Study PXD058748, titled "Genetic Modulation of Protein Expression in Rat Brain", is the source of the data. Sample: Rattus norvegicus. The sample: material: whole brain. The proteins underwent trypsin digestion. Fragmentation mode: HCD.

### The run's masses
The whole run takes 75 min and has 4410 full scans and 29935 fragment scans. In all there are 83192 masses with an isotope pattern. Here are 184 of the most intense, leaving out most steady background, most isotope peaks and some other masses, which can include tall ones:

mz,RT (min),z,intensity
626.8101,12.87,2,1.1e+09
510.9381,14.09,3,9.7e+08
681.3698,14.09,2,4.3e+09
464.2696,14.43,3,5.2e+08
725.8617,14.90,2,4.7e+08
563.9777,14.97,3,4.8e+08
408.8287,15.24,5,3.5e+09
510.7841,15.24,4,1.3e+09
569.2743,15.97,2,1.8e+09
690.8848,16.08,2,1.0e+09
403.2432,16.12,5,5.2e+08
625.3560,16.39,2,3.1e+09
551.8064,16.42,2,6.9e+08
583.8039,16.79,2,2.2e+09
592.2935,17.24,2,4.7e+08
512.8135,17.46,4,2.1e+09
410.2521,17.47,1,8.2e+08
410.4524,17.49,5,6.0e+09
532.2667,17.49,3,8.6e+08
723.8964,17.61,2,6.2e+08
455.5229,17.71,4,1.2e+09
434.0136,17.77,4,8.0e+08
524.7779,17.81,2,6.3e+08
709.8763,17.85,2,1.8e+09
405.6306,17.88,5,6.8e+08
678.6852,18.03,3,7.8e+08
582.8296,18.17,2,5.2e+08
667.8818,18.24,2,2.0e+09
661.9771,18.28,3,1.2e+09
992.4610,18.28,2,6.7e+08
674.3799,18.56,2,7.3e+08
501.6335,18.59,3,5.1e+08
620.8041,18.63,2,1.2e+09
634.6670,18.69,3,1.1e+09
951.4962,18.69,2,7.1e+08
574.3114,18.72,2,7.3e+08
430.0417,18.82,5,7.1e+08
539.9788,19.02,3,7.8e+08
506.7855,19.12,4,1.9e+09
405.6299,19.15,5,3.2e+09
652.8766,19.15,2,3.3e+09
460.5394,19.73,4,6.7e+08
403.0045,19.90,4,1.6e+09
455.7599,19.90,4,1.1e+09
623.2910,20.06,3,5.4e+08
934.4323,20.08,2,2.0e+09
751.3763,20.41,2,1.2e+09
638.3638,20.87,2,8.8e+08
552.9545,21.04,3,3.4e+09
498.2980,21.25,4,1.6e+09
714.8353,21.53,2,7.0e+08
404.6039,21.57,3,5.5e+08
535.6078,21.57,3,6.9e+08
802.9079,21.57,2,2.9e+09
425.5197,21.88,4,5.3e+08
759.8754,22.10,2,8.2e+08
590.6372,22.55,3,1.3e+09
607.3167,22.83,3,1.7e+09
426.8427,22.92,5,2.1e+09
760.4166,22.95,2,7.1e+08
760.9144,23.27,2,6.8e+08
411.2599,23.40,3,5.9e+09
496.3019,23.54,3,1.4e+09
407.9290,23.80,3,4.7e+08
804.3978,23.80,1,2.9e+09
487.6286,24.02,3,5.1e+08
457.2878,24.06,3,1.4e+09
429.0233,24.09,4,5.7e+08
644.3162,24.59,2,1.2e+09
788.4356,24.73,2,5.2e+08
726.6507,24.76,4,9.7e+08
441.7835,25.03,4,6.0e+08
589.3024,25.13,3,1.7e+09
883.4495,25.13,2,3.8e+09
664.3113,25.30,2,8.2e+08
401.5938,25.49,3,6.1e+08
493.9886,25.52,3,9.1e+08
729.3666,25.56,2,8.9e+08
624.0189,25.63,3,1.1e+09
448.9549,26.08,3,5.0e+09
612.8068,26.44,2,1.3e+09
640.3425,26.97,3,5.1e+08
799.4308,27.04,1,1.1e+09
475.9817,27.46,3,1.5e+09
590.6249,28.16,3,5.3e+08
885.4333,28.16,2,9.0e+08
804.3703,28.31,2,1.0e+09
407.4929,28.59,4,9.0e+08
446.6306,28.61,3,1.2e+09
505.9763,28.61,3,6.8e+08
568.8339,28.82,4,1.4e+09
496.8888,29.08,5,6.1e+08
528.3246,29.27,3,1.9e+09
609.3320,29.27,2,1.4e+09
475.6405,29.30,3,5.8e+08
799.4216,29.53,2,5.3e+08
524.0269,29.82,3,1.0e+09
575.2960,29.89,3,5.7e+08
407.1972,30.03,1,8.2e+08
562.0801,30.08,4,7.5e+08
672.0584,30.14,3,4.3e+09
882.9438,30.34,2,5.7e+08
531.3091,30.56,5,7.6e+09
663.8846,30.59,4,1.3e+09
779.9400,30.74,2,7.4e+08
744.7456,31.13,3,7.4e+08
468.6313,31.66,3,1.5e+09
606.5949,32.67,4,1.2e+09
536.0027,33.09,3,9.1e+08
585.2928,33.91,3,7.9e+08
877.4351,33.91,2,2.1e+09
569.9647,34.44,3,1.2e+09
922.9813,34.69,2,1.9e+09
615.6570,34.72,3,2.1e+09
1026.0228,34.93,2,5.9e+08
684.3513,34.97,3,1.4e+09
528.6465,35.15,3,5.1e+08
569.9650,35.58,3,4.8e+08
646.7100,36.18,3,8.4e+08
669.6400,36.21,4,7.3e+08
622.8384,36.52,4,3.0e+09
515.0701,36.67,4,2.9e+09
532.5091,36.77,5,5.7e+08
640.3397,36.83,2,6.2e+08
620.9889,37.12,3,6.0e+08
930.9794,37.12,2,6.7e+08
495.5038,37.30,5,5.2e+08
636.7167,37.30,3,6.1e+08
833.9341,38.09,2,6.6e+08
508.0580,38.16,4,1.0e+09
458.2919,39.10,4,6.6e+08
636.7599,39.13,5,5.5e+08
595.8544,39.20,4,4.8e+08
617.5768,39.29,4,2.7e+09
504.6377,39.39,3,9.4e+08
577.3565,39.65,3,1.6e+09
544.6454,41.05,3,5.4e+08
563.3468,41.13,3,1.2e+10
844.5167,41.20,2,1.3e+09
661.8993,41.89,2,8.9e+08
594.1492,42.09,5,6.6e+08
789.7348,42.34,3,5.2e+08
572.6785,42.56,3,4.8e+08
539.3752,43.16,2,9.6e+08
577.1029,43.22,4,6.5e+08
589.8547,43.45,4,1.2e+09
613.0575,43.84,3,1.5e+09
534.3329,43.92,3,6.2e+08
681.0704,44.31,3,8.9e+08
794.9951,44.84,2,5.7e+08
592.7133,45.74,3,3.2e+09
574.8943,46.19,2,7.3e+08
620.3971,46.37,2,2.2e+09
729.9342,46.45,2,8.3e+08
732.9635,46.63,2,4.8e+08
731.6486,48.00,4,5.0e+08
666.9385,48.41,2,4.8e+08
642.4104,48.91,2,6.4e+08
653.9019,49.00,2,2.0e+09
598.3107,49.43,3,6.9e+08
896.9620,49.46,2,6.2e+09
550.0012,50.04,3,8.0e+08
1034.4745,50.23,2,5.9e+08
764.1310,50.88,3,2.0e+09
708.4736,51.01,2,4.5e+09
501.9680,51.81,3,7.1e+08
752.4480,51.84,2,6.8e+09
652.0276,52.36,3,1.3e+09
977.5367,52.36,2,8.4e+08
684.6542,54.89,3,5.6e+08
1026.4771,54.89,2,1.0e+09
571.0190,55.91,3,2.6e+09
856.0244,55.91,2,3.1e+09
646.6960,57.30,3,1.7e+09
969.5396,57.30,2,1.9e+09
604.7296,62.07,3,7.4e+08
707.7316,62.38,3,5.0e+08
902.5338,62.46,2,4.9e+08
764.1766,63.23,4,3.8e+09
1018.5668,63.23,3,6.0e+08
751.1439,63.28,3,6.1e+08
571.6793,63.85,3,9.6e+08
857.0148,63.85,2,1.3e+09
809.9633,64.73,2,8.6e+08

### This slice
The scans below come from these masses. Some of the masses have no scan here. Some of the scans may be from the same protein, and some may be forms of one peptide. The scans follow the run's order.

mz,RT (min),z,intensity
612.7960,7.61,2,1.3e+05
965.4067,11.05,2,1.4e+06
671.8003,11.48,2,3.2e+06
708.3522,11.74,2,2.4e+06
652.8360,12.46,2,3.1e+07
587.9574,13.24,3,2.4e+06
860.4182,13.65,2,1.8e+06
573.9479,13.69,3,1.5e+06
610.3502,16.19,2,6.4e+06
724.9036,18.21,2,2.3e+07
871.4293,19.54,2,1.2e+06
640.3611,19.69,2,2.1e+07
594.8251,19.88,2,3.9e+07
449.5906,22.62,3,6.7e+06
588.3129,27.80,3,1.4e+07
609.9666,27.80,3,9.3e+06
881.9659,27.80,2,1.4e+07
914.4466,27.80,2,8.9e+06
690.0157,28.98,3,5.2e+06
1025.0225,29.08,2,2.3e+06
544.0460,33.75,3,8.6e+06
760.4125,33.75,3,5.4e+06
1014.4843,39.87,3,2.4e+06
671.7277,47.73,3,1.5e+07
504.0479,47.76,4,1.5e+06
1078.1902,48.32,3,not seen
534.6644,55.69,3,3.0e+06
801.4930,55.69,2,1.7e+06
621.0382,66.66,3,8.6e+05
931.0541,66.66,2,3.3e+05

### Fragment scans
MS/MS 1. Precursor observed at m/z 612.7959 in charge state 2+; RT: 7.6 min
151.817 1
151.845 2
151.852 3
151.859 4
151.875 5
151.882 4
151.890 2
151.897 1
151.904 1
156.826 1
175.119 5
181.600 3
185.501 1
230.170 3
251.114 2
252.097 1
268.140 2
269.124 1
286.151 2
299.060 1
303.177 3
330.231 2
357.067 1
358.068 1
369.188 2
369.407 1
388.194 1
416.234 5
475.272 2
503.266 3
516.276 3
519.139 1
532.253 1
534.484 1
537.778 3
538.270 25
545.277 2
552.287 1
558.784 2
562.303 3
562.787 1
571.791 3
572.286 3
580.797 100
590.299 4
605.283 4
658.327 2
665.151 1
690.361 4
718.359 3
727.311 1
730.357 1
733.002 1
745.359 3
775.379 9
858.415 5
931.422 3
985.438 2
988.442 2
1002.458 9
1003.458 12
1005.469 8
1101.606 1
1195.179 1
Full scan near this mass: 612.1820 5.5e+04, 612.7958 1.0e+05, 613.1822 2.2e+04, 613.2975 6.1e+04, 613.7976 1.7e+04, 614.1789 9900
Putative peptide: [+229.1629]-GESSQGM[+15.9949]QR
Confidence in the match: 0.90
Could also be: n/a
From: OX-2 membrane glycoprotein (Cd200, P04218)
Peak labels: 175.119 (y_1) | 303.177 (y_2) | 416.234 (b_2) | 503.266 (b_3) | 590.299 (b_4) | 718.359 (b_5) | 775.379 (b_6) | 286.151 (y_2-NH3) | 658.327 (y_6-CH4SO) | 745.359 (y_7-CH4SO) | 572.286 (b_4-H2O) | 858.415 (b_7-CH4SO) | 475.272 (a_3) | 562.303 (a_4) | 690.361 (a_5) | 580.797 (prec-CH4SO++) | 230.170 (intact tag)

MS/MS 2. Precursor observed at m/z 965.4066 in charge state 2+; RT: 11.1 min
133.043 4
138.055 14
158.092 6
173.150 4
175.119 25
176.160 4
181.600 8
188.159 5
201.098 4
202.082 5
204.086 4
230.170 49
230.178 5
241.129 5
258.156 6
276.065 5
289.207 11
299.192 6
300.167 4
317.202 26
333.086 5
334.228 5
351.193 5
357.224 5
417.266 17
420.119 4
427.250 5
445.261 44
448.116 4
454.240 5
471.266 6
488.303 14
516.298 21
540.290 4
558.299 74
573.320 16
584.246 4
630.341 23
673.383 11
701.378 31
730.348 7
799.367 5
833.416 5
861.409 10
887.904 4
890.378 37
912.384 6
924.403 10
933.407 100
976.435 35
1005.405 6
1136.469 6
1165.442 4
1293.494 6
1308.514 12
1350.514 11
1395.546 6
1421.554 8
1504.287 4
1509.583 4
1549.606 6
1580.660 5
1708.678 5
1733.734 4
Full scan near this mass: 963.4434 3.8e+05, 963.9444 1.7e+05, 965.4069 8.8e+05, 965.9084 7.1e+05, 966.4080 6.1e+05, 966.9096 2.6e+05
Putative peptide: [+229.1629]-SQAGGAC[+57.0215]DC[+57.0215]GDSNVM[+15.9949]R
Confidence in the match: 0.99
Could also be: n/a
From: E3 ubiquitin-protein ligase (Ubr3, D4A7F0)
Peak labels: 175.119 (y_1) | 317.202 (b_1) | 445.261 (b_2) | 516.298 (b_3) | 573.320 (b_4) | 630.341 (b_5) | 701.378 (b_6) | 861.409 (b_7) | 976.435 (b_8) | 1136.469 (b_9) | 1308.514 (b_11) | 1395.546 (b_12) | 1509.583 (b_13) | 158.092 (y_1-NH3) | 258.156 (y_2-CH4SO) | 357.224 (y_3-CH4SO) | 471.266 (y_4-CH4SO) | 558.299 (y_5-CH4SO) | 730.348 (y_7-CH4SO) | 890.378 (y_8-CH4SO) | 1005.405 (y_9-CH4SO) | 1165.442 (y_10-CH4SO) | 1293.494 (y_12-CH4SO) | 1350.514 (y_13-CH4SO) | 1421.554 (y_14-CH4SO) | 1549.606 (y_15-CH4SO) | 427.250 (b_2-H2O) | 289.207 (a_1) | 417.266 (a_2) | 488.303 (a_3) | 673.383 (a_6) | 833.416 (a_7) | 933.407 (prec-CH4SO++) | 333.086 (internal DC[+57.0215]G) | 420.119 (internal C[+57.0215]GDS) | 448.116 (internal DC[+57.0215]GD) | 133.043 (Imm-C(cam)) | 230.170 (intact tag)

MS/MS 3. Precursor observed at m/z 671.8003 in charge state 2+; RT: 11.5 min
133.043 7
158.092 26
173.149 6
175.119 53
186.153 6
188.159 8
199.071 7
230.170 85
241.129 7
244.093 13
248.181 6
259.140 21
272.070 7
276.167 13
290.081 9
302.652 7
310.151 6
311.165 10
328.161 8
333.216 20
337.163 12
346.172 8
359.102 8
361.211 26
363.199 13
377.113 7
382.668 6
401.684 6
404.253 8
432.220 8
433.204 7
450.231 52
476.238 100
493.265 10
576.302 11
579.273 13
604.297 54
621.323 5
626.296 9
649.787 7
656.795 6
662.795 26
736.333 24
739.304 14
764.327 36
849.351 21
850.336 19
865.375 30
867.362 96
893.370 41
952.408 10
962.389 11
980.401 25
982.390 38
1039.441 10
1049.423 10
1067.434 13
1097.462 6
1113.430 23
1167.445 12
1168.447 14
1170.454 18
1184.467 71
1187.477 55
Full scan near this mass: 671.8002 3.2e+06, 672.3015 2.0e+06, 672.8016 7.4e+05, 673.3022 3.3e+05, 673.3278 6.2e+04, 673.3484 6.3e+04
Putative peptide: [+229.1629]-MDQC[+57.0215]ESSTR
Confidence in the match: 0.99
Could also be: n/a
From: Amyloid beta precursor like protein 1 (Aplp1, A6J9X4)
Peak labels: 175.119 (y_1) | 276.167 (y_2) | 363.199 (y_3) | 450.231 (y_4) | 579.273 (y_5) | 739.304 (y_6) | 867.362 (y_7) | 982.390 (y_8) | 361.211 (b_1) | 476.238 (b_2) | 604.297 (b_3) | 764.327 (b_4) | 893.370 (b_5) | 980.401 (b_6) | 1067.434 (b_7) | 158.092 (y_1-NH3) | 259.140 (y_2-NH3) | 346.172 (y_3-NH3) | 432.220 (y_4-H2O) | 433.204 (y_4-NH3) | 849.351 (y_7-H2O) | 850.336 (y_7-NH3) | 962.389 (b_6-H2O) | 1049.423 (b_7-H2O) | 333.216 (a_1) | 576.302 (a_3) | 736.333 (a_4) | 865.375 (a_5) | 952.408 (a_6) | 1039.441 (a_7) | 662.795 (prec-H2O++) | 244.093 (internal DQ) | 272.070 (internal C[+57.0215]E-H2O) | 290.081 (internal C[+57.0215]E) | 359.102 (internal C[+57.0215]ES-H2O) | 377.113 (internal C[+57.0215]ES) | 133.043 (Imm-C(cam)) | 230.170 (intact tag)

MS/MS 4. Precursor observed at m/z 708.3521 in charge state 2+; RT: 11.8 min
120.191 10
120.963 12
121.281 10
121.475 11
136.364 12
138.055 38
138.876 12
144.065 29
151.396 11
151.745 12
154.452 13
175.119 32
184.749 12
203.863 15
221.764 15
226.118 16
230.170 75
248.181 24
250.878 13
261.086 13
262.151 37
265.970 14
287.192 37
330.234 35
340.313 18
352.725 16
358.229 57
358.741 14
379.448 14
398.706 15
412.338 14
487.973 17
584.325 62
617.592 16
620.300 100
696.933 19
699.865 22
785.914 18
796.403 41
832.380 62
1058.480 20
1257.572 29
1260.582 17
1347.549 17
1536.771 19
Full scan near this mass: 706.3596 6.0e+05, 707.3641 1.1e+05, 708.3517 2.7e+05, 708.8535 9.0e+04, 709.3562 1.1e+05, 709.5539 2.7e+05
Putative peptide: [+229.1629]-GAPEPDTQESR
Confidence in the match: 0.99
Could also be: n/a
From: NAD-dependent protein deacylase sirtuin-5, mitochondrial (Sirt5, Q68FX9)
Peak labels: 175.119 (y_1) | 262.151 (y_2) | 620.300 (y_5) | 832.380 (y_7) | 1058.480 (y_9) | 287.192 (b_1) | 358.229 (b_2) | 584.325 (b_4) | 796.403 (b_6) | 330.234 (a_2) | 230.170 (intact tag)

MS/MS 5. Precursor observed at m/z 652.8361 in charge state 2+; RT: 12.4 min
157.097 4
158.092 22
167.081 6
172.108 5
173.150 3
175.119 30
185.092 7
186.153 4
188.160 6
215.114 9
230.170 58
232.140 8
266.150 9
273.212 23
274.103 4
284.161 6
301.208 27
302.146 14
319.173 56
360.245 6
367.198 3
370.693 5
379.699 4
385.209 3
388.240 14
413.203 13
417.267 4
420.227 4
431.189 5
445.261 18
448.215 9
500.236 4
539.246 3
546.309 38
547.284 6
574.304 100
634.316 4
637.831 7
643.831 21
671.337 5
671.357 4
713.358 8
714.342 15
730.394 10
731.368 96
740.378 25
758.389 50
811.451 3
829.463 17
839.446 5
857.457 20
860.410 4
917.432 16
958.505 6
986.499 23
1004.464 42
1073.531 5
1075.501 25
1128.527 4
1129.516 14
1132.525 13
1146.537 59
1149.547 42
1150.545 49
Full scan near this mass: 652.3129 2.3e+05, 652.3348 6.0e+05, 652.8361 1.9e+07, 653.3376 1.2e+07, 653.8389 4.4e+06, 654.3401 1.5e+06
Putative peptide: [+229.1629]-ASGEPSVESGR
Confidence in the match: 0.99
Could also be: n/a
From: Dihydropyrimidinase-related protein 2 (Dpysl2, A0A8I6ANE0)
Peak labels: 175.119 (y_1) | 232.140 (y_2) | 319.173 (y_3) | 448.215 (y_4) | 547.284 (y_5) | 634.316 (y_6) | 731.368 (y_7) | 860.410 (y_8) | 917.432 (y_9) | 1004.464 (y_10) | 301.208 (b_1) | 388.240 (b_2) | 445.261 (b_3) | 574.304 (b_4) | 671.357 (b_5) | 758.389 (b_6) | 857.457 (b_7) | 986.499 (b_8) | 1073.531 (b_9) | 158.092 (y_1-NH3) | 215.114 (y_2-NH3) | 302.146 (y_3-NH3) | 431.189 (y_4-NH3) | 713.358 (y_7-H2O) | 714.342 (y_7-NH3) | 740.378 (b_6-H2O) | 839.446 (b_7-H2O) | 273.212 (a_1) | 360.245 (a_2) | 417.267 (a_3) | 546.309 (a_4) | 730.394 (a_6) | 829.463 (a_7) | 958.505 (a_8) | 643.831 (prec-H2O++) | 157.097 (internal PS-CO) | 167.081 (internal PS-H2O) | 185.092 (internal PS) | 266.150 (internal PSV-H2O) | 274.103 (internal SGE) | 284.161 (internal PSV) | 413.203 (internal EPSV) | 500.236 (internal PSVES) | 230.170 (intact tag)

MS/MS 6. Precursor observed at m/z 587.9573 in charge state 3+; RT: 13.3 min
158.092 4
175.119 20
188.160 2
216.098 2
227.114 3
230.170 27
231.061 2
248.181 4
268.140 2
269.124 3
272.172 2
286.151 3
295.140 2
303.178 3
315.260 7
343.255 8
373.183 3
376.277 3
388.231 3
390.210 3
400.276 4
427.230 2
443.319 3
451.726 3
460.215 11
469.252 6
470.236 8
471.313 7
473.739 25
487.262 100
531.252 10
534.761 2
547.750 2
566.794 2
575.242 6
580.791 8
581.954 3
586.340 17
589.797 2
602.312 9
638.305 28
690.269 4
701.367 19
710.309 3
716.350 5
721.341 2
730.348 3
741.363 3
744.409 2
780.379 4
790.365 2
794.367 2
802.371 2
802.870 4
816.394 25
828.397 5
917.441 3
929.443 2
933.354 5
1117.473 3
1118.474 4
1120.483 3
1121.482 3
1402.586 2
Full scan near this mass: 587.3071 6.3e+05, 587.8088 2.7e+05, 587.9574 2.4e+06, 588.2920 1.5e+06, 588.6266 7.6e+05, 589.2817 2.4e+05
Putative peptide: [+229.1629]-IGADDDTSRDPSQR
Confidence in the match: 0.99
Could also be: n/a
From: Multimerin 2 (Mmrn2, A0A8I6GHU7)
Peak labels: 175.119 (y_1) | 303.178 (y_2) | 390.210 (y_3) | 487.262 (y_4) | 473.739 (y_8++) | 531.252 (y_9++) | 710.309 (y_13++) | 343.255 (b_1) | 400.276 (b_2) | 471.313 (b_3) | 586.340 (b_4) | 701.367 (b_5) | 816.394 (b_6) | 917.441 (b_7) | 580.791 (b_9++) | 638.305 (b_10++) | 730.348 (b_12++) | 158.092 (y_1-NH3) | 286.151 (y_2-NH3) | 373.183 (y_3-NH3) | 469.252 (y_4-H2O) | 470.236 (y_4-NH3) | 741.363 (y_6-NH3) | 828.397 (y_7-NH3) | 929.443 (y_8-NH3) | 1402.586 (y_13-NH3) | 721.341 (b_12-H2O++) | 315.260 (a_1) | 443.319 (a_3) | 581.954 (prec-H2O+++) | 216.098 (internal SQ) | 231.061 (internal DD) | 460.215 (internal DTSR) | 230.170 (intact tag)

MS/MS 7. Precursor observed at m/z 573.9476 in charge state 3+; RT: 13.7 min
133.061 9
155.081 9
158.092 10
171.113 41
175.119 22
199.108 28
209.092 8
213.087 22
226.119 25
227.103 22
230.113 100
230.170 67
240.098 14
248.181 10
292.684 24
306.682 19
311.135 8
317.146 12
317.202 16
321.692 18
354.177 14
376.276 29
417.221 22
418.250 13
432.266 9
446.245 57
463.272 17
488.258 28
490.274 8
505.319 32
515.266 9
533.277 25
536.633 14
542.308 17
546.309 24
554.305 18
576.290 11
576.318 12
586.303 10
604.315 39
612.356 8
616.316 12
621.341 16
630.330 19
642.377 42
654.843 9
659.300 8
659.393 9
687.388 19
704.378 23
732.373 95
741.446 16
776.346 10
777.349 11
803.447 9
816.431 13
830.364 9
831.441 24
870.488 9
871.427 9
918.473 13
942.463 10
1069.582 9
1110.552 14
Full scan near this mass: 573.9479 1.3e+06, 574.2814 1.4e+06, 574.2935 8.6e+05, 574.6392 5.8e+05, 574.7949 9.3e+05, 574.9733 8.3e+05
Putative peptide: [+229.1629]-SEQIEQC[+57.0215]QAGQGR
Confidence in the match: 0.99
Could also be: n/a
From: Adhesion G protein-coupled receptor E2 (Adgre1, Q5Y4N8)
Peak labels: 175.119 (y_1) | 417.221 (y_4) | 488.258 (y_5) | 616.316 (y_6) | 776.346 (y_7) | 317.202 (b_1) | 446.245 (b_2) | 687.388 (b_4) | 816.431 (b_5) | 158.092 (y_1-NH3) | 418.250 (a_2) | 546.309 (a_3) | 659.393 (a_4) | 230.170 (intact tag)

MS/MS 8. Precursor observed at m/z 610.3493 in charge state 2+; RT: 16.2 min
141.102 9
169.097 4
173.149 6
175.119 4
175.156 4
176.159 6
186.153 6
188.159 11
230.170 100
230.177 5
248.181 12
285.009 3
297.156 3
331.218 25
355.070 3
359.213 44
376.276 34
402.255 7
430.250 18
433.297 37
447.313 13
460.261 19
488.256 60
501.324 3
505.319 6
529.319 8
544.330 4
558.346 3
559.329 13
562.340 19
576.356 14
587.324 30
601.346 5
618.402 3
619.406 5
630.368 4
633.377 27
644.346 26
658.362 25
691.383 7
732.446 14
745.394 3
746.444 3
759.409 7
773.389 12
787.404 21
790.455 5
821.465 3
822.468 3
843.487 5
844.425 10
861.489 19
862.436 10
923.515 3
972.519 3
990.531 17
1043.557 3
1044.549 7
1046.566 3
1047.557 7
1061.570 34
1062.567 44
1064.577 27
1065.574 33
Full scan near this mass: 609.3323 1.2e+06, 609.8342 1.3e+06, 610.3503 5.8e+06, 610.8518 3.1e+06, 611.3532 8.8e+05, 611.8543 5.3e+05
Putative peptide: [+229.1629]-EEVAEGK[+229.1629]
Confidence in the match: 0.99
Could also be: n/a
From: Membrane-associated phosphatidylinositol transfer protein 3 (Pitpnm3, M0RDK4)
Peak labels: 376.276 (y_1) | 433.297 (y_2) | 562.340 (y_3) | 633.377 (y_4) | 732.446 (y_5) | 861.489 (y_6) | 359.213 (b_1) | 488.256 (b_2) | 587.324 (b_3) | 658.362 (b_4) | 787.404 (b_5) | 844.425 (b_6) | 544.330 (y_3-H2O) | 331.218 (a_1) | 460.261 (a_2) | 559.329 (a_3) | 630.368 (a_4) | 759.409 (a_5) | 601.346 (prec-H2O++) | 230.170 (intact tag)

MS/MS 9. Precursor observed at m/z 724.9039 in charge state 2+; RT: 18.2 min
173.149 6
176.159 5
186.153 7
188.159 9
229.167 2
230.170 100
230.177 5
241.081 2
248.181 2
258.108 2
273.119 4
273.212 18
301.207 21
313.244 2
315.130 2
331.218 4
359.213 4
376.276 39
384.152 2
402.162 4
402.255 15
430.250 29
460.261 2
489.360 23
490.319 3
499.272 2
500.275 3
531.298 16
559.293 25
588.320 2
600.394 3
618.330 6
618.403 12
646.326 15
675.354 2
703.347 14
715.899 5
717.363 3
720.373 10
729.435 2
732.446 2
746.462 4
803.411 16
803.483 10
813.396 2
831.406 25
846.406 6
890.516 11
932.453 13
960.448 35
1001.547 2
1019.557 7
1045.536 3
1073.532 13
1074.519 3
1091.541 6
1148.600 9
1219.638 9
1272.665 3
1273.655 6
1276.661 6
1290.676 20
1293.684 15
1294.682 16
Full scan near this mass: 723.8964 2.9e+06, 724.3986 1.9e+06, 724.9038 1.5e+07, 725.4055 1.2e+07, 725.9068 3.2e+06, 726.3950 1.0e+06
Putative peptide: [+229.1629]-AEESGQELK[+229.1629]
Confidence in the match: 0.99
Could also be: n/a
From: Nuclear mitotic apparatus protein 1 (Numa1, F1LW91)
Peak labels: 376.276 (y_1) | 489.360 (y_2) | 618.403 (y_3) | 746.462 (y_4) | 803.483 (y_5) | 890.516 (y_6) | 1019.557 (y_7) | 1148.600 (y_8) | 301.207 (b_1) | 430.250 (b_2) | 559.293 (b_3) | 646.326 (b_4) | 703.347 (b_5) | 831.406 (b_6) | 960.448 (b_7) | 1073.532 (b_8) | 600.394 (y_3-H2O) | 729.435 (y_4-NH3) | 1001.547 (y_7-H2O) | 813.396 (b_6-H2O) | 273.212 (a_1) | 402.255 (a_2) | 531.298 (a_3) | 618.330 (a_4) | 675.354 (a_5) | 803.411 (a_6) | 932.453 (a_7) | 1045.536 (a_8) | 715.899 (prec-H2O++) | 258.108 (internal QE) | 273.119 (internal SGQ) | 315.130 (internal GQE) | 402.162 (internal ESGQ) | 230.170 (intact tag)

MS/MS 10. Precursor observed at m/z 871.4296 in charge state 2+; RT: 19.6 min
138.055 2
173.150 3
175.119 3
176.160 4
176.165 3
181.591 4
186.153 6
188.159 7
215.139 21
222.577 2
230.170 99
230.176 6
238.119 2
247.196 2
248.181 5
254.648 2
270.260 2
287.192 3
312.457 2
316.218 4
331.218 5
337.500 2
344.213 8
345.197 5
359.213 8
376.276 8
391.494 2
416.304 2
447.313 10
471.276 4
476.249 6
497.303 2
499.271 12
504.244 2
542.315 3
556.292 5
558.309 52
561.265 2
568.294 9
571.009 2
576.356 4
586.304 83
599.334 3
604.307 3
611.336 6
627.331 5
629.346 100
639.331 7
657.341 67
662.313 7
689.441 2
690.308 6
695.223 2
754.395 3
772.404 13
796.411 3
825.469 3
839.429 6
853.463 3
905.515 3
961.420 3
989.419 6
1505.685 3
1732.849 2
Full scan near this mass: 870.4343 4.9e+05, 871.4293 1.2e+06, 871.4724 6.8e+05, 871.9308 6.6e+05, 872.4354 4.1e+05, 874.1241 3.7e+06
Putative peptide: [+229.1629]-NC[+57.0215]GEM[+15.9949]SEIEAK[+229.1629]
Confidence in the match: 0.90
Could also be: n/a
From: Talin 2 (Tln2, A0A8I5Y6H9)
Peak labels: 376.276 (y_1) | 447.313 (y_2) | 576.356 (y_3) | 689.441 (y_4) | 905.515 (y_6) | 344.213 (b_1) | 504.244 (b_2) | 561.265 (b_3) | 690.308 (b_4) | 989.419 (b_7-CH4SO) | 316.218 (a_1) | 476.249 (a_2) | 662.313 (a_4) | 839.429 (prec-CH4SO++) | 230.170 (intact tag)

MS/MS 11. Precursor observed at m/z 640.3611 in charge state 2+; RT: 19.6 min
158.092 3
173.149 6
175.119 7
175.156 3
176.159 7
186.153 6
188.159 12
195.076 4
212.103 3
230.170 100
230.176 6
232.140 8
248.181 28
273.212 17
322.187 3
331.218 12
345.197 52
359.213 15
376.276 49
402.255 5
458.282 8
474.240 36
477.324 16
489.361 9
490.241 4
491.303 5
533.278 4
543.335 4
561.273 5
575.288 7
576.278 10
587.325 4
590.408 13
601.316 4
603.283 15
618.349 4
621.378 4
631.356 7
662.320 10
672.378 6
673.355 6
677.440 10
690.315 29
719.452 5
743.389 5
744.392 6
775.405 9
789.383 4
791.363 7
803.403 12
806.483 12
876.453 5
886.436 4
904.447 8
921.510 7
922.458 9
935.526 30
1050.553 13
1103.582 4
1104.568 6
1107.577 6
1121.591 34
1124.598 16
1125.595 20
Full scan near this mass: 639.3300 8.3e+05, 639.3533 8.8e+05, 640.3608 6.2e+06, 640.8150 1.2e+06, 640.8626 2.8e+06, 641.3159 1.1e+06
Putative peptide: [+229.1629]-EDESLTK[+229.1629]
Confidence in the match: 0.99
Could also be: n/a
From: RUN and FYVE domain containing 3 (Rufy3, A0A8I6ARF6)
Peak labels: 376.276 (y_1) | 477.324 (y_2) | 590.408 (y_3) | 677.440 (y_4) | 806.483 (y_5) | 921.510 (y_6) | 359.213 (b_1) | 474.240 (b_2) | 603.283 (b_3) | 690.315 (b_4) | 803.403 (b_5) | 904.447 (b_6) | 886.436 (b_6-H2O) | 331.218 (a_1) | 575.288 (a_3) | 662.320 (a_4) | 775.405 (a_5) | 876.453 (a_6) | 631.356 (prec-H2O++) | 230.170 (intact tag)

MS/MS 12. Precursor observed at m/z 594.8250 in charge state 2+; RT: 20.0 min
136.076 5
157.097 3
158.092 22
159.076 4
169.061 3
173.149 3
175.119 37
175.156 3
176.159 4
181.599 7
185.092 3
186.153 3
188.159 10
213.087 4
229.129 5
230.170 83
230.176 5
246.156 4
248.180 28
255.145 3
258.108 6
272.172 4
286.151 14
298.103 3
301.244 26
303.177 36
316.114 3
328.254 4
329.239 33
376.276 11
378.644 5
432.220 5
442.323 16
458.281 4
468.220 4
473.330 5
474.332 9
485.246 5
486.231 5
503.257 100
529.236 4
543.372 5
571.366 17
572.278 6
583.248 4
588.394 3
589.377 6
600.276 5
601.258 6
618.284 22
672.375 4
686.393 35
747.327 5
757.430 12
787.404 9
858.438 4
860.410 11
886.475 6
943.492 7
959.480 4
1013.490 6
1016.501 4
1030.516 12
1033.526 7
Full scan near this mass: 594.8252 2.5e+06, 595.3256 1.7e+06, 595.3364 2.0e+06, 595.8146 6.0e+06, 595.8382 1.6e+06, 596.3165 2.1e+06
Putative peptide: [+229.1629]-VLEDAEQR
Confidence in the match: 0.99
Could also be: n/a
From: Retinol binding protein 1, cellular (Rbp1, A6I2B2)
Peak labels: 175.119 (y_1) | 303.177 (y_2) | 432.220 (y_3) | 503.257 (y_4) | 618.284 (y_5) | 747.327 (y_6) | 860.410 (y_7) | 329.239 (b_1) | 442.323 (b_2) | 571.366 (b_3) | 686.393 (b_4) | 757.430 (b_5) | 886.475 (b_6) | 158.092 (y_1-NH3) | 286.151 (y_2-NH3) | 485.246 (y_4-H2O) | 486.231 (y_4-NH3) | 600.276 (y_5-H2O) | 601.258 (y_5-NH3) | 301.244 (a_1) | 543.372 (a_3) | 258.108 (internal EQ) | 298.103 (internal EDA-H2O) | 316.114 (internal EDA) | 230.170 (intact tag)

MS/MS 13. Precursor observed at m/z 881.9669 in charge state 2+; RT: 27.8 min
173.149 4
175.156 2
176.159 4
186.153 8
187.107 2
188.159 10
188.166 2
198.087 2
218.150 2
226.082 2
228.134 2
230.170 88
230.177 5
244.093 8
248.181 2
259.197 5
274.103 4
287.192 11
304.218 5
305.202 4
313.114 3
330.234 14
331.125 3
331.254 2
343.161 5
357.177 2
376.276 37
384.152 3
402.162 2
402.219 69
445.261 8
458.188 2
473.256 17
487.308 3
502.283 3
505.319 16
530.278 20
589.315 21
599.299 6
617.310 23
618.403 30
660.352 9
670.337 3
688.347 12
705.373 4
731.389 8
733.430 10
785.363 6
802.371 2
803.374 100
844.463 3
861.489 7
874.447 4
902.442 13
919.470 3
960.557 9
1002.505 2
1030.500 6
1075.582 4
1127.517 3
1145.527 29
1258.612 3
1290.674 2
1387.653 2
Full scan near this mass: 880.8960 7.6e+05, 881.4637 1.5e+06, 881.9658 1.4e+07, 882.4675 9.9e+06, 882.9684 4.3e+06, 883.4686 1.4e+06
Putative peptide: [+229.1629]-GDAGSADVQDLEK[+229.1629]
Confidence in the match: 0.99
Could also be: n/a
From: Signal recognition particle receptor subunit beta (Q7TP24)
Peak labels: 376.276 (y_1) | 505.319 (y_2) | 618.403 (y_3) | 733.430 (y_4) | 861.489 (y_5) | 960.557 (y_6) | 1075.582 (y_7) | 1290.674 (y_10) | 287.192 (b_1) | 402.219 (b_2) | 473.256 (b_3) | 530.278 (b_4) | 617.310 (b_5) | 688.347 (b_6) | 803.374 (b_7) | 902.442 (b_8) | 1030.500 (b_9) | 1145.527 (b_10) | 1258.612 (b_11) | 1387.653 (b_12) | 487.308 (y_2-H2O) | 844.463 (y_5-NH3) | 599.299 (b_5-H2O) | 670.337 (b_6-H2O) | 785.363 (b_7-H2O) | 1127.517 (b_10-H2O) | 259.197 (a_1) | 445.261 (a_3) | 502.283 (a_4) | 589.315 (a_5) | 660.352 (a_6) | 874.447 (a_8) | 1002.505 (a_9) | 228.134 (internal VQ) | 244.093 (internal QD) | 274.103 (internal SAD) | 331.125 (internal DAGS) | 343.161 (internal DVQ) | 357.177 (internal QDL) | 458.188 (internal DVQD) | 230.170 (intact tag)

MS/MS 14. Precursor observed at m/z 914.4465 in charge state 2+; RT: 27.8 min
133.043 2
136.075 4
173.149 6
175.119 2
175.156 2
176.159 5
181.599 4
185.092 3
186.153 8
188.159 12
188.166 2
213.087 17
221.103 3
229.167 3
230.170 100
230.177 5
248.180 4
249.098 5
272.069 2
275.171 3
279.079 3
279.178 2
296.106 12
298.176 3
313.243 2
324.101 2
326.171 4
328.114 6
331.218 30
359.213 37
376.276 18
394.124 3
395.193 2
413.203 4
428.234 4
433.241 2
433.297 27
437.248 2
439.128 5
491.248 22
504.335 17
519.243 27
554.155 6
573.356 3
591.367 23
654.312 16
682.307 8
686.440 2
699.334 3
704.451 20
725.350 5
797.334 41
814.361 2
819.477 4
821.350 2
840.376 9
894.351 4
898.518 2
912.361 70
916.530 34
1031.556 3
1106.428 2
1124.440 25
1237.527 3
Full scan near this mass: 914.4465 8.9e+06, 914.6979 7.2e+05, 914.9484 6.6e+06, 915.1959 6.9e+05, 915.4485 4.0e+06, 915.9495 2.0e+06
Putative peptide: [+229.1629]-EC[+57.0215]YDDPDISAGK[+229.1629]
Confidence in the match: 0.99
Could also be: n/a
From: Ubiquitin carboxyl-terminal hydrolase CYLD (Cyld, Q66H62)
Peak labels: 376.276 (y_1) | 433.297 (y_2) | 504.335 (y_3) | 591.367 (y_4) | 704.451 (y_5) | 819.477 (y_6) | 916.530 (y_7) | 1031.556 (y_8) | 359.213 (b_1) | 519.243 (b_2) | 682.307 (b_3) | 797.334 (b_4) | 912.361 (b_5) | 1124.440 (b_7) | 1237.527 (b_8) | 573.356 (y_4-H2O) | 686.440 (y_5-H2O) | 898.518 (y_7-H2O) | 894.351 (b_5-H2O) | 1106.428 (b_7-H2O) | 331.218 (a_1) | 491.248 (a_2) | 654.312 (a_3) | 185.092 (internal DP-CO) | 213.087 (internal DP) | 296.106 (internal C[+57.0215]Y-CO) | 324.101 (internal C[+57.0215]Y) | 326.171 (internal PDI) | 328.114 (internal DDP) | 394.124 (internal YDD) | 413.203 (internal PDIS) | 439.128 (internal C[+57.0215]YD) | 554.155 (internal C[+57.0215]YDD) | 133.043 (Imm-C(cam)) | 136.075 (Imm-Y) | 230.170 (intact tag)

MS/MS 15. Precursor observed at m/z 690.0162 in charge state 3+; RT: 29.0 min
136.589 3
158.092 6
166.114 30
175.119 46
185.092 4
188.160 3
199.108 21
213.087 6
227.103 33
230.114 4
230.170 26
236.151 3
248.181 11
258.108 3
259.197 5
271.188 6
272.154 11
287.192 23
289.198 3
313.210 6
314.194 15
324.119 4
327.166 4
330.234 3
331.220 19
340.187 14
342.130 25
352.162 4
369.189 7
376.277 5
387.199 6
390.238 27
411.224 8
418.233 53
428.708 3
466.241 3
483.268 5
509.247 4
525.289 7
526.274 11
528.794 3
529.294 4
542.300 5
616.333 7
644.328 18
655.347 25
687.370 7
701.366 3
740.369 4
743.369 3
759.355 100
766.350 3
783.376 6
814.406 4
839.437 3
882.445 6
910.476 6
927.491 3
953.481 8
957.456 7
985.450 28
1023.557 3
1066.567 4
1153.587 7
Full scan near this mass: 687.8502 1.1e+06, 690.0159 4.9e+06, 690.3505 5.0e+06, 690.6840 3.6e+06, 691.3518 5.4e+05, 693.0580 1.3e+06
Putative peptide: [+229.1629]-GMPEDPELAVQEPDRR
Confidence in the match: 0.99
Could also be: n/a
From: Solute carrier family 25 member 44 (Slc25a44, A6J675)
Peak labels: 175.119 (y_1) | 331.220 (y_2) | 166.114 (y_2++) | 272.154 (y_4++) | 542.300 (y_9++) | 655.347 (y_11++) | 287.192 (b_1) | 418.233 (b_2) | 644.328 (b_4) | 759.355 (b_5) | 985.450 (b_7) | 158.092 (y_1-NH3) | 313.210 (y_2-H2O) | 314.194 (y_2-NH3) | 525.289 (y_4-H2O) | 526.274 (y_4-NH3) | 783.376 (y_6-NH3) | 882.445 (y_7-NH3) | 953.481 (y_8-NH3) | 1066.567 (y_9-NH3) | 259.197 (a_1) | 390.238 (a_2) | 616.333 (a_4) | 957.456 (a_7) | 185.092 (internal DP-CO) | 199.108 (internal PE-CO) | 213.087 (internal DP) | 227.103 (internal PE) | 230.114 (internal QE-CO) | 258.108 (internal QE) | 324.119 (internal PED-H2O) | 340.187 (internal PEL) | 342.130 (internal PED) | 369.189 (internal PDR) | 411.224 (internal PELA) | 230.170 (intact tag)

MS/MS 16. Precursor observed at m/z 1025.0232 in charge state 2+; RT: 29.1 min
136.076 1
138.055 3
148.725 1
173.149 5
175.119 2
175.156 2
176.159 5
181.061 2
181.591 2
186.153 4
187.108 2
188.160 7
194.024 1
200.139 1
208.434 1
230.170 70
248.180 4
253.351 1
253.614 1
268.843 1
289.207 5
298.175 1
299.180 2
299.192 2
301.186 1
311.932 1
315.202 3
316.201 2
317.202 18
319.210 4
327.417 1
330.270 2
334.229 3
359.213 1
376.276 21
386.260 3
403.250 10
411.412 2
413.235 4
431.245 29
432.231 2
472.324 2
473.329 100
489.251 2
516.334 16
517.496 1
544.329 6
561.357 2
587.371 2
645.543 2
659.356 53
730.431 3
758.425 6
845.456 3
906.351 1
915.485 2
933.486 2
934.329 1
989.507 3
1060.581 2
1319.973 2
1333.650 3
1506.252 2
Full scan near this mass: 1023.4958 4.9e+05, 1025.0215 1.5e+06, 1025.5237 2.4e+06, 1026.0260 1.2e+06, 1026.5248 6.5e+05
Putative peptide: [+229.1629]-SNIDVSSGVEDEDPK[+229.1629]
Confidence in the match: 0.99
Could also be: n/a
From: Membrane-associated phosphatidylinositol transfer protein 3 (Pitpnm3, M0RDK4)
Peak labels: 376.276 (y_1) | 473.329 (y_2) | 317.202 (b_1) | 431.245 (b_2) | 544.329 (b_3) | 659.356 (b_4) | 758.425 (b_5) | 845.456 (b_6) | 989.507 (b_8) | 413.235 (b_2-H2O) | 289.207 (a_1) | 403.250 (a_2) | 516.334 (a_3) | 730.431 (a_5) | 187.108 (internal VS) | 230.170 (intact tag)

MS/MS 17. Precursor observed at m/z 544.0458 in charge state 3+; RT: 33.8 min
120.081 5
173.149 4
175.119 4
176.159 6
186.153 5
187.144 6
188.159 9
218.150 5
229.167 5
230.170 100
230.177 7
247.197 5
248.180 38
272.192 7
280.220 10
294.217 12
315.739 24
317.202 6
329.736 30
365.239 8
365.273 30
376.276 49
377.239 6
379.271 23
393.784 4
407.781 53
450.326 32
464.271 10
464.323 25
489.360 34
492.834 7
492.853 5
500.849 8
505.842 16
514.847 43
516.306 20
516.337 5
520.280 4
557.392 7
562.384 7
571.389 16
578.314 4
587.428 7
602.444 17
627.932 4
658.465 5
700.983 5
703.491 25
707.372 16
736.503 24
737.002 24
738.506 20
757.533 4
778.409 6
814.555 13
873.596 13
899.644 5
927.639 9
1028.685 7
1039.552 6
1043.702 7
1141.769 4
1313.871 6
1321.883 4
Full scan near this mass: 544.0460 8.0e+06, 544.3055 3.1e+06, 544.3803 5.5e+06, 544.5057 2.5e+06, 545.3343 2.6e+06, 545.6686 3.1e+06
Putative peptide: [+229.1629]-K[+229.1629]AVGITLIK[+229.1629]
Confidence in the match: 0.99
Could also be: n/a
From: Glycerol-3-phosphate dehydrogenase [NAD(+)] (Gpd1l, D3ZAP9)
Peak labels: 376.276 (y_1) | 489.360 (y_2) | 602.444 (y_3) | 703.491 (y_4) | 873.596 (y_6) | 1043.702 (y_8) | 587.428 (b_1) | 294.217 (b_1++) | 658.465 (b_2) | 329.736 (b_2++) | 757.533 (b_3) | 379.271 (b_3++) | 814.555 (b_4) | 407.781 (b_4++) | 927.639 (b_5) | 464.323 (b_5++) | 1028.685 (b_6) | 514.847 (b_6++) | 1141.769 (b_7) | 571.389 (b_7++) | 627.932 (b_8++) | 505.842 (b_6-H2O++) | 562.384 (b_7-H2O++) | 899.644 (a_5) | 230.170 (intact tag)

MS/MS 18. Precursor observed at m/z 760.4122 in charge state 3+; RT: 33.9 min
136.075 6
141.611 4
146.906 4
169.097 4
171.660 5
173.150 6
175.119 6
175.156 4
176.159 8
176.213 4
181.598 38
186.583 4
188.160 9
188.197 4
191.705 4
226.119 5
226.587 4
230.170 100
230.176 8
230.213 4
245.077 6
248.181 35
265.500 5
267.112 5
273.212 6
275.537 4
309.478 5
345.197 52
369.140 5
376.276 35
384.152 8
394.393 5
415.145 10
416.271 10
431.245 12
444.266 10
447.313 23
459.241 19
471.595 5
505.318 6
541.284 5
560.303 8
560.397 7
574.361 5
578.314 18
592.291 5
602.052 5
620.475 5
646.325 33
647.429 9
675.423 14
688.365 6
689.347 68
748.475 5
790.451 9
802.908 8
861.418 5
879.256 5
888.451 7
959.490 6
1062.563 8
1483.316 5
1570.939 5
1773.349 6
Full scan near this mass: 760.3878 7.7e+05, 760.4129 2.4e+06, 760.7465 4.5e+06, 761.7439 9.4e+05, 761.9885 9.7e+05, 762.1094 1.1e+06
Putative peptide: [+229.1629]-DVSDIEEDK[+229.1629]DGIEK[+229.1629]
Confidence in the match: 0.99
Could also be: n/a
From: Hexokinase-2 (Hk2, P27881)
Peak labels: 376.276 (y_1) | 505.318 (y_2) | 675.423 (y_4) | 790.451 (y_5) | 574.361 (y_6++) | 345.197 (b_1) | 444.266 (b_2) | 646.325 (b_4) | 888.451 (b_6) | 802.908 (b_10++) | 416.271 (a_2) | 230.170 (intact tag)

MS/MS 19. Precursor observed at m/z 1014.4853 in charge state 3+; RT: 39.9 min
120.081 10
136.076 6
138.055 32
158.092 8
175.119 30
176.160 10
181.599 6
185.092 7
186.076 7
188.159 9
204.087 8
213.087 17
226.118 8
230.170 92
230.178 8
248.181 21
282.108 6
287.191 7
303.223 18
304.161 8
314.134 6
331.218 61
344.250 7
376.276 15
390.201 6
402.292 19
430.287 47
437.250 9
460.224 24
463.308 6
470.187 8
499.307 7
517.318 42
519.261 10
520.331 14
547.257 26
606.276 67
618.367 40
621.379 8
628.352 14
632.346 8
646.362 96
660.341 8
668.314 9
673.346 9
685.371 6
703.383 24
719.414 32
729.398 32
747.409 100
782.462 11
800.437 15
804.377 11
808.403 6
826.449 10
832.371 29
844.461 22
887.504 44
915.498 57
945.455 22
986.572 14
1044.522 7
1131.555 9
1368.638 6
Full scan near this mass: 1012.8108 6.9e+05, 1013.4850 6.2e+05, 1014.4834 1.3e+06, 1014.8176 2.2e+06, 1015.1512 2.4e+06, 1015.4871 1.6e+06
Putative peptide: [+229.1629]-C[+57.0215]TDPELVSPDSGC[+57.0215]ETTLEEATGSK[+229.1629]
Confidence in the match: 0.90
Could also be: n/a
From: Isoform L of Band 4.1-like protein 1 (Epb41l1, Q9WTP0-2) (or a close relative)
Peak labels: 376.276 (y_1) | 463.308 (y_2) | 520.331 (y_3) | 621.379 (y_4) | 390.201 (b_1) | 606.276 (b_3) | 832.371 (b_5) | 945.455 (b_6) | 1044.522 (b_7) | 1131.555 (b_8) | 804.377 (a_5) | 230.170 (intact tag)

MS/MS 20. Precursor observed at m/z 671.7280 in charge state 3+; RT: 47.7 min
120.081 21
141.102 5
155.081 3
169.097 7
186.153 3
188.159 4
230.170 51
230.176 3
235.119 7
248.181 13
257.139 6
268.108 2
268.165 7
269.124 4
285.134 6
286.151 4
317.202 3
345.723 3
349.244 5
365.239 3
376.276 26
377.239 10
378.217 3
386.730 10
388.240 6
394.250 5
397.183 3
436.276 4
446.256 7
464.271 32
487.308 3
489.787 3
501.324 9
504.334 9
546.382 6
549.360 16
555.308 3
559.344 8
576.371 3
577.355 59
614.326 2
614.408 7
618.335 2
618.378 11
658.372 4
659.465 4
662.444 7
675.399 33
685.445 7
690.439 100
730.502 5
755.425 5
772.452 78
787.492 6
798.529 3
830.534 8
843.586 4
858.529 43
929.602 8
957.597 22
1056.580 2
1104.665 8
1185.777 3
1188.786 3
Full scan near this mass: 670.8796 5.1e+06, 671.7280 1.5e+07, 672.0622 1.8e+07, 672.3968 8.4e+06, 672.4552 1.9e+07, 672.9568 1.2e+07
Putative peptide: [+229.1629]-FSILPAVFHPGNQK[+229.1629]
Confidence in the match: 0.99
Could also be: n/a
From: Receptor-type tyrosine-protein phosphatase S (Ptprs, Q64605)
Peak labels: 376.276 (y_1) | 504.334 (y_2) | 618.378 (y_3) | 675.399 (y_4) | 772.452 (y_5) | 386.730 (y_5++) | 1056.580 (y_7) | 377.239 (b_1) | 464.271 (b_2) | 577.355 (b_3) | 690.439 (b_4) | 787.492 (b_5) | 858.529 (b_6) | 957.597 (b_7) | 1104.665 (b_8) | 755.425 (b_12++) | 487.308 (y_2-NH3) | 658.372 (y_4-NH3) | 378.217 (y_5-NH3++) | 446.256 (b_2-H2O) | 559.344 (b_3-H2O) | 349.244 (a_1) | 436.276 (a_2) | 549.360 (a_3) | 662.444 (a_4) | 830.534 (a_6) | 929.602 (a_7) | 141.102 (internal PA-CO) | 155.081 (internal PG) | 169.097 (internal PA) | 235.119 (internal HP) | 257.139 (internal FH-CO) | 268.165 (internal PAV) | 269.124 (internal PGN) | 285.134 (internal FH) | 397.183 (internal PGNQ) | 120.081 (Imm-F) | 230.170 (intact tag)

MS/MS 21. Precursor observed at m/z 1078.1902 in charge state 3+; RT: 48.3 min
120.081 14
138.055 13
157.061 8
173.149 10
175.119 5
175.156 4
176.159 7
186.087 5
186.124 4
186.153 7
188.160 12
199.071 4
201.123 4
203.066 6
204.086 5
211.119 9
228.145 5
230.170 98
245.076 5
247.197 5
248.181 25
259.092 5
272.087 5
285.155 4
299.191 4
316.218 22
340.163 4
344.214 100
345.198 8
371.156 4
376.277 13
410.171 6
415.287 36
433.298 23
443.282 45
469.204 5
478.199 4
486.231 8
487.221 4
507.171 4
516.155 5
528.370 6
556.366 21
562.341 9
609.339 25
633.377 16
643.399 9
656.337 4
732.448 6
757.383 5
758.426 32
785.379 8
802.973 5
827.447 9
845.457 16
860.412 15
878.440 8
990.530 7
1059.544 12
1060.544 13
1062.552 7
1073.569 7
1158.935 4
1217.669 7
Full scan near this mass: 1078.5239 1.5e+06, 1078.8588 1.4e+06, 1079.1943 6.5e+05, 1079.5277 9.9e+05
Against scan 8, the neutral mass is about 2012.86 Da heavier. The peaks in common include that scan's y_1, y_2, y_3, y_4 and y_5.
Putative peptide: [+229.1629]-NVLSDSVESSDDEFFDAREEVAEGK[+229.1629]
Confidence in the match: 0.99
Could also be: n/a
From: Membrane-associated phosphatidylinositol transfer protein 3 (Pitpnm3, M0RDK4)
Peak labels: 376.277 (y_1) | 433.298 (y_2) | 562.341 (y_3) | 633.377 (y_4) | 732.448 (y_5) | 990.530 (y_7) | 1217.669 (y_9) | 609.339 (y_9++) | 878.440 (y_13++) | 344.214 (b_1) | 443.282 (b_2) | 556.366 (b_3) | 643.399 (b_4) | 758.426 (b_5) | 845.457 (b_6) | 1073.569 (b_8) | 827.447 (b_6-H2O) | 316.218 (a_1) | 415.287 (a_2) | 528.370 (a_3) | 201.123 (internal LS) | 203.066 (internal SD) | 228.145 (internal AR) | 245.076 (internal DE) | 259.092 (internal EE) | 410.171 (internal FFD) | 486.231 (internal AREE) | 507.171 (internal DDEF) | 120.081 (Imm-F) | 230.170 (intact tag)

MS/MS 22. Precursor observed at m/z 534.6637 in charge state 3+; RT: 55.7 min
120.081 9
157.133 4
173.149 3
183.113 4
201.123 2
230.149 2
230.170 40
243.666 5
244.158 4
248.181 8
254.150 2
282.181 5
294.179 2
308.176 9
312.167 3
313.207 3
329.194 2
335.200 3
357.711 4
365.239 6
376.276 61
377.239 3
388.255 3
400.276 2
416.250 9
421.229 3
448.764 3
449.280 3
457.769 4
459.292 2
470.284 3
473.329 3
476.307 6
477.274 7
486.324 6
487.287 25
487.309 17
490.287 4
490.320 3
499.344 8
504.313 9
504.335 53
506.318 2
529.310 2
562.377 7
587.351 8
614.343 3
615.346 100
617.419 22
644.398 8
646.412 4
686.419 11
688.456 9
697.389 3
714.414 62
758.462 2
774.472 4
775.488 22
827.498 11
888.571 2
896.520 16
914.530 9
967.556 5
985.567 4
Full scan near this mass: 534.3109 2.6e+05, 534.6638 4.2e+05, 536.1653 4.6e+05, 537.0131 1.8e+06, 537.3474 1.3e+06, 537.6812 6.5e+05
Putative peptide: [+229.1629]-WAQVLSALQK[+229.1629]
Confidence in the match: 0.99
Could also be: n/a
From: TBC1 domain family member 14 (Tbc1d14, Q5CD77)
Peak labels: 376.276 (y_1) | 504.335 (y_2) | 617.419 (y_3) | 688.456 (y_4) | 775.488 (y_5) | 888.571 (y_6) | 416.250 (b_1) | 487.287 (b_2) | 615.346 (b_3) | 714.414 (b_4) | 827.498 (b_5) | 914.530 (b_6) | 985.567 (b_7) | 486.324 (y_2-H2O) | 487.309 (y_2-NH3) | 244.158 (y_2-NH3++) | 758.462 (y_5-NH3) | 697.389 (b_4-NH3) | 896.520 (b_6-H2O) | 967.556 (b_7-H2O) | 459.292 (a_2) | 587.351 (a_3) | 686.419 (a_4) | 183.113 (internal LS-H2O) | 201.123 (internal LS) | 230.170 (intact tag)

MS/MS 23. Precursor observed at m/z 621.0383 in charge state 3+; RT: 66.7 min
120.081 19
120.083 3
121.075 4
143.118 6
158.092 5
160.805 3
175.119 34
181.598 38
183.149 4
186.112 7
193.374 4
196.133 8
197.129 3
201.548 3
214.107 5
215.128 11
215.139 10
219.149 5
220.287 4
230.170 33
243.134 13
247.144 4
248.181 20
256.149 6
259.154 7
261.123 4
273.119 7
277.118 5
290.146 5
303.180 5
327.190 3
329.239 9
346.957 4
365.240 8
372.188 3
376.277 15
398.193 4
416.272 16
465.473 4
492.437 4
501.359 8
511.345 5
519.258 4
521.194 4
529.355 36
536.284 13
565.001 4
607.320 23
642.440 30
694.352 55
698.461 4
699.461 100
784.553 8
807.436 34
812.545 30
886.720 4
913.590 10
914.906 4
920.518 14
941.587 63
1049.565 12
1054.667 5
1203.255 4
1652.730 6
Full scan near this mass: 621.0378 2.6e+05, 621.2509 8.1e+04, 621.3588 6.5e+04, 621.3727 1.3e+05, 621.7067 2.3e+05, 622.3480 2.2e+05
Putative peptide: [+229.1629]-VSLLGLEILSAFVDR
Confidence in the match: 0.99
Could also be: n/a
From: Cytoplasmic linker associated protein 2 (Clasp2, A0A8I5ZKF9)
Peak labels: 175.119 (y_1) | 290.146 (y_2) | 536.284 (y_4) | 607.320 (y_5) | 694.352 (y_6) | 807.436 (y_7) | 920.518 (y_8) | 1049.565 (y_9) | 329.239 (b_1) | 416.272 (b_2) | 529.355 (b_3) | 642.440 (b_4) | 699.461 (b_5) | 812.545 (b_6) | 941.587 (b_7) | 1054.667 (b_8) | 158.092 (y_1-NH3) | 273.119 (y_2-NH3) | 372.188 (y_3-NH3) | 519.258 (y_4-NH3) | 511.345 (b_3-H2O) | 501.359 (a_3) | 784.553 (a_6) | 913.590 (a_7) | 215.139 (internal LE-CO) | 219.149 (internal FV-CO) | 243.134 (internal LE) | 247.144 (internal FV) | 120.081 (Imm-F) | 230.170 (intact tag)

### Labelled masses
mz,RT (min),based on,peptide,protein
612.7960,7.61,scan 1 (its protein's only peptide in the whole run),[+229.1629]-GESSQGM[+15.9949]QR,Cd200 (rests on one peptide)
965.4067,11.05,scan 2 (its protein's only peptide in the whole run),[+229.1629]-SQAGGAC[+57.0215]DC[+57.0215]GDSNVM[+15.9949]R,Ubr3 (rests on one peptide)
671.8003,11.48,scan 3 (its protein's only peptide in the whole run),[+229.1629]-MDQC[+57.0215]ESSTR,Aplp1 (rests on one peptide)
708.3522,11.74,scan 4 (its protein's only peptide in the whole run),[+229.1629]-GAPEPDTQESR,Sirt5 (rests on one peptide)
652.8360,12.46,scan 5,[+229.1629]-ASGEPSVESGR,Dpysl2
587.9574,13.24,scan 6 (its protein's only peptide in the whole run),[+229.1629]-IGADDDTSRDPSQR,Mmrn2 (rests on one peptide)
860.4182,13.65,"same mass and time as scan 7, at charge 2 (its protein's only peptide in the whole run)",[+229.1629]-SEQIEQC[+57.0215]QAGQGR,Adgre1 (rests on one peptide)
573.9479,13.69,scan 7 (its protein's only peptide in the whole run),[+229.1629]-SEQIEQC[+57.0215]QAGQGR,Adgre1 (rests on one peptide)
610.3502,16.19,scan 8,[+229.1629]-EEVAEGK[+229.1629],Pitpnm3
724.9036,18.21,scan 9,[+229.1629]-AEESGQELK[+229.1629],Numa1
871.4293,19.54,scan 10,[+229.1629]-NC[+57.0215]GEM[+15.9949]SEIEAK[+229.1629],Tln2
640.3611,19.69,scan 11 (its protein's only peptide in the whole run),[+229.1629]-EDESLTK[+229.1629],Rufy3 (rests on one peptide)
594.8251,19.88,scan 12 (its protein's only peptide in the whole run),[+229.1629]-VLEDAEQR,Rbp1 (rests on one peptide)
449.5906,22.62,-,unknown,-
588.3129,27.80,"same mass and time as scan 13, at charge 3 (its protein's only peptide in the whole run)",[+229.1629]-GDAGSADVQDLEK[+229.1629],Signal recognition particle receptor subunit beta (Q7TP24) (rests on one peptide)
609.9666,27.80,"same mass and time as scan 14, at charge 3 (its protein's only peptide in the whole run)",[+229.1629]-EC[+57.0215]YDDPDISAGK[+229.1629],Cyld (rests on one peptide)
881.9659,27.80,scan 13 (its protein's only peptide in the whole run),[+229.1629]-GDAGSADVQDLEK[+229.1629],Signal recognition particle receptor subunit beta (Q7TP24) (rests on one peptide)
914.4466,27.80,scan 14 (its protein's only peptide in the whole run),[+229.1629]-EC[+57.0215]YDDPDISAGK[+229.1629],Cyld (rests on one peptide)
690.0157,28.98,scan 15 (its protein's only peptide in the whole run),[+229.1629]-GMPEDPELAVQEPDRR,Slc25a44 (rests on one peptide)
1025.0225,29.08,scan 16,[+229.1629]-SNIDVSSGVEDEDPK[+229.1629],Pitpnm3
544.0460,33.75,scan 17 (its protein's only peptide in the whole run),[+229.1629]-K[+229.1629]AVGITLIK[+229.1629],Gpd1l (rests on one peptide)
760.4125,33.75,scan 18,[+229.1629]-DVSDIEEDK[+229.1629]DGIEK[+229.1629],Hk2
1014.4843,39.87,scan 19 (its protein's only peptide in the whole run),[+229.1629]-C[+57.0215]TDPELVSPDSGC[+57.0215]ETTLEEATGSK[+229.1629],Epb41l1 (or a close relative) (rests on one peptide)
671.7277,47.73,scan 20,[+229.1629]-FSILPAVFHPGNQK[+229.1629],Ptprs
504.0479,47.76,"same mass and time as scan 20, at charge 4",[+229.1629]-FSILPAVFHPGNQK[+229.1629],Ptprs
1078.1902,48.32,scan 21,[+229.1629]-NVLSDSVESSDDEFFDAREEVAEGK[+229.1629],Pitpnm3
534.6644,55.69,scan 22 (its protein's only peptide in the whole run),[+229.1629]-WAQVLSALQK[+229.1629],Tbc1d14 (rests on one peptide)
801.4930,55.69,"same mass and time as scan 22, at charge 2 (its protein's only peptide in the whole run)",[+229.1629]-WAQVLSALQK[+229.1629],Tbc1d14 (rests on one peptide)
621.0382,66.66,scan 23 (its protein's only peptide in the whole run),[+229.1629]-VSLLGLEILSAFVDR,Clasp2 (rests on one peptide)
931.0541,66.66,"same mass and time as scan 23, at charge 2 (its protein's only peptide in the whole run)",[+229.1629]-VSLLGLEILSAFVDR,Clasp2 (rests on one peptide)

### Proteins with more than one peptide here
- Scans 8, 16 and 21: 3 peptides of Membrane-associated phosphatidylinositol transfer protein 3 (Pitpnm3, M0RDK4). These scans cover residues 22-46 and 321-335 of its 974 residues.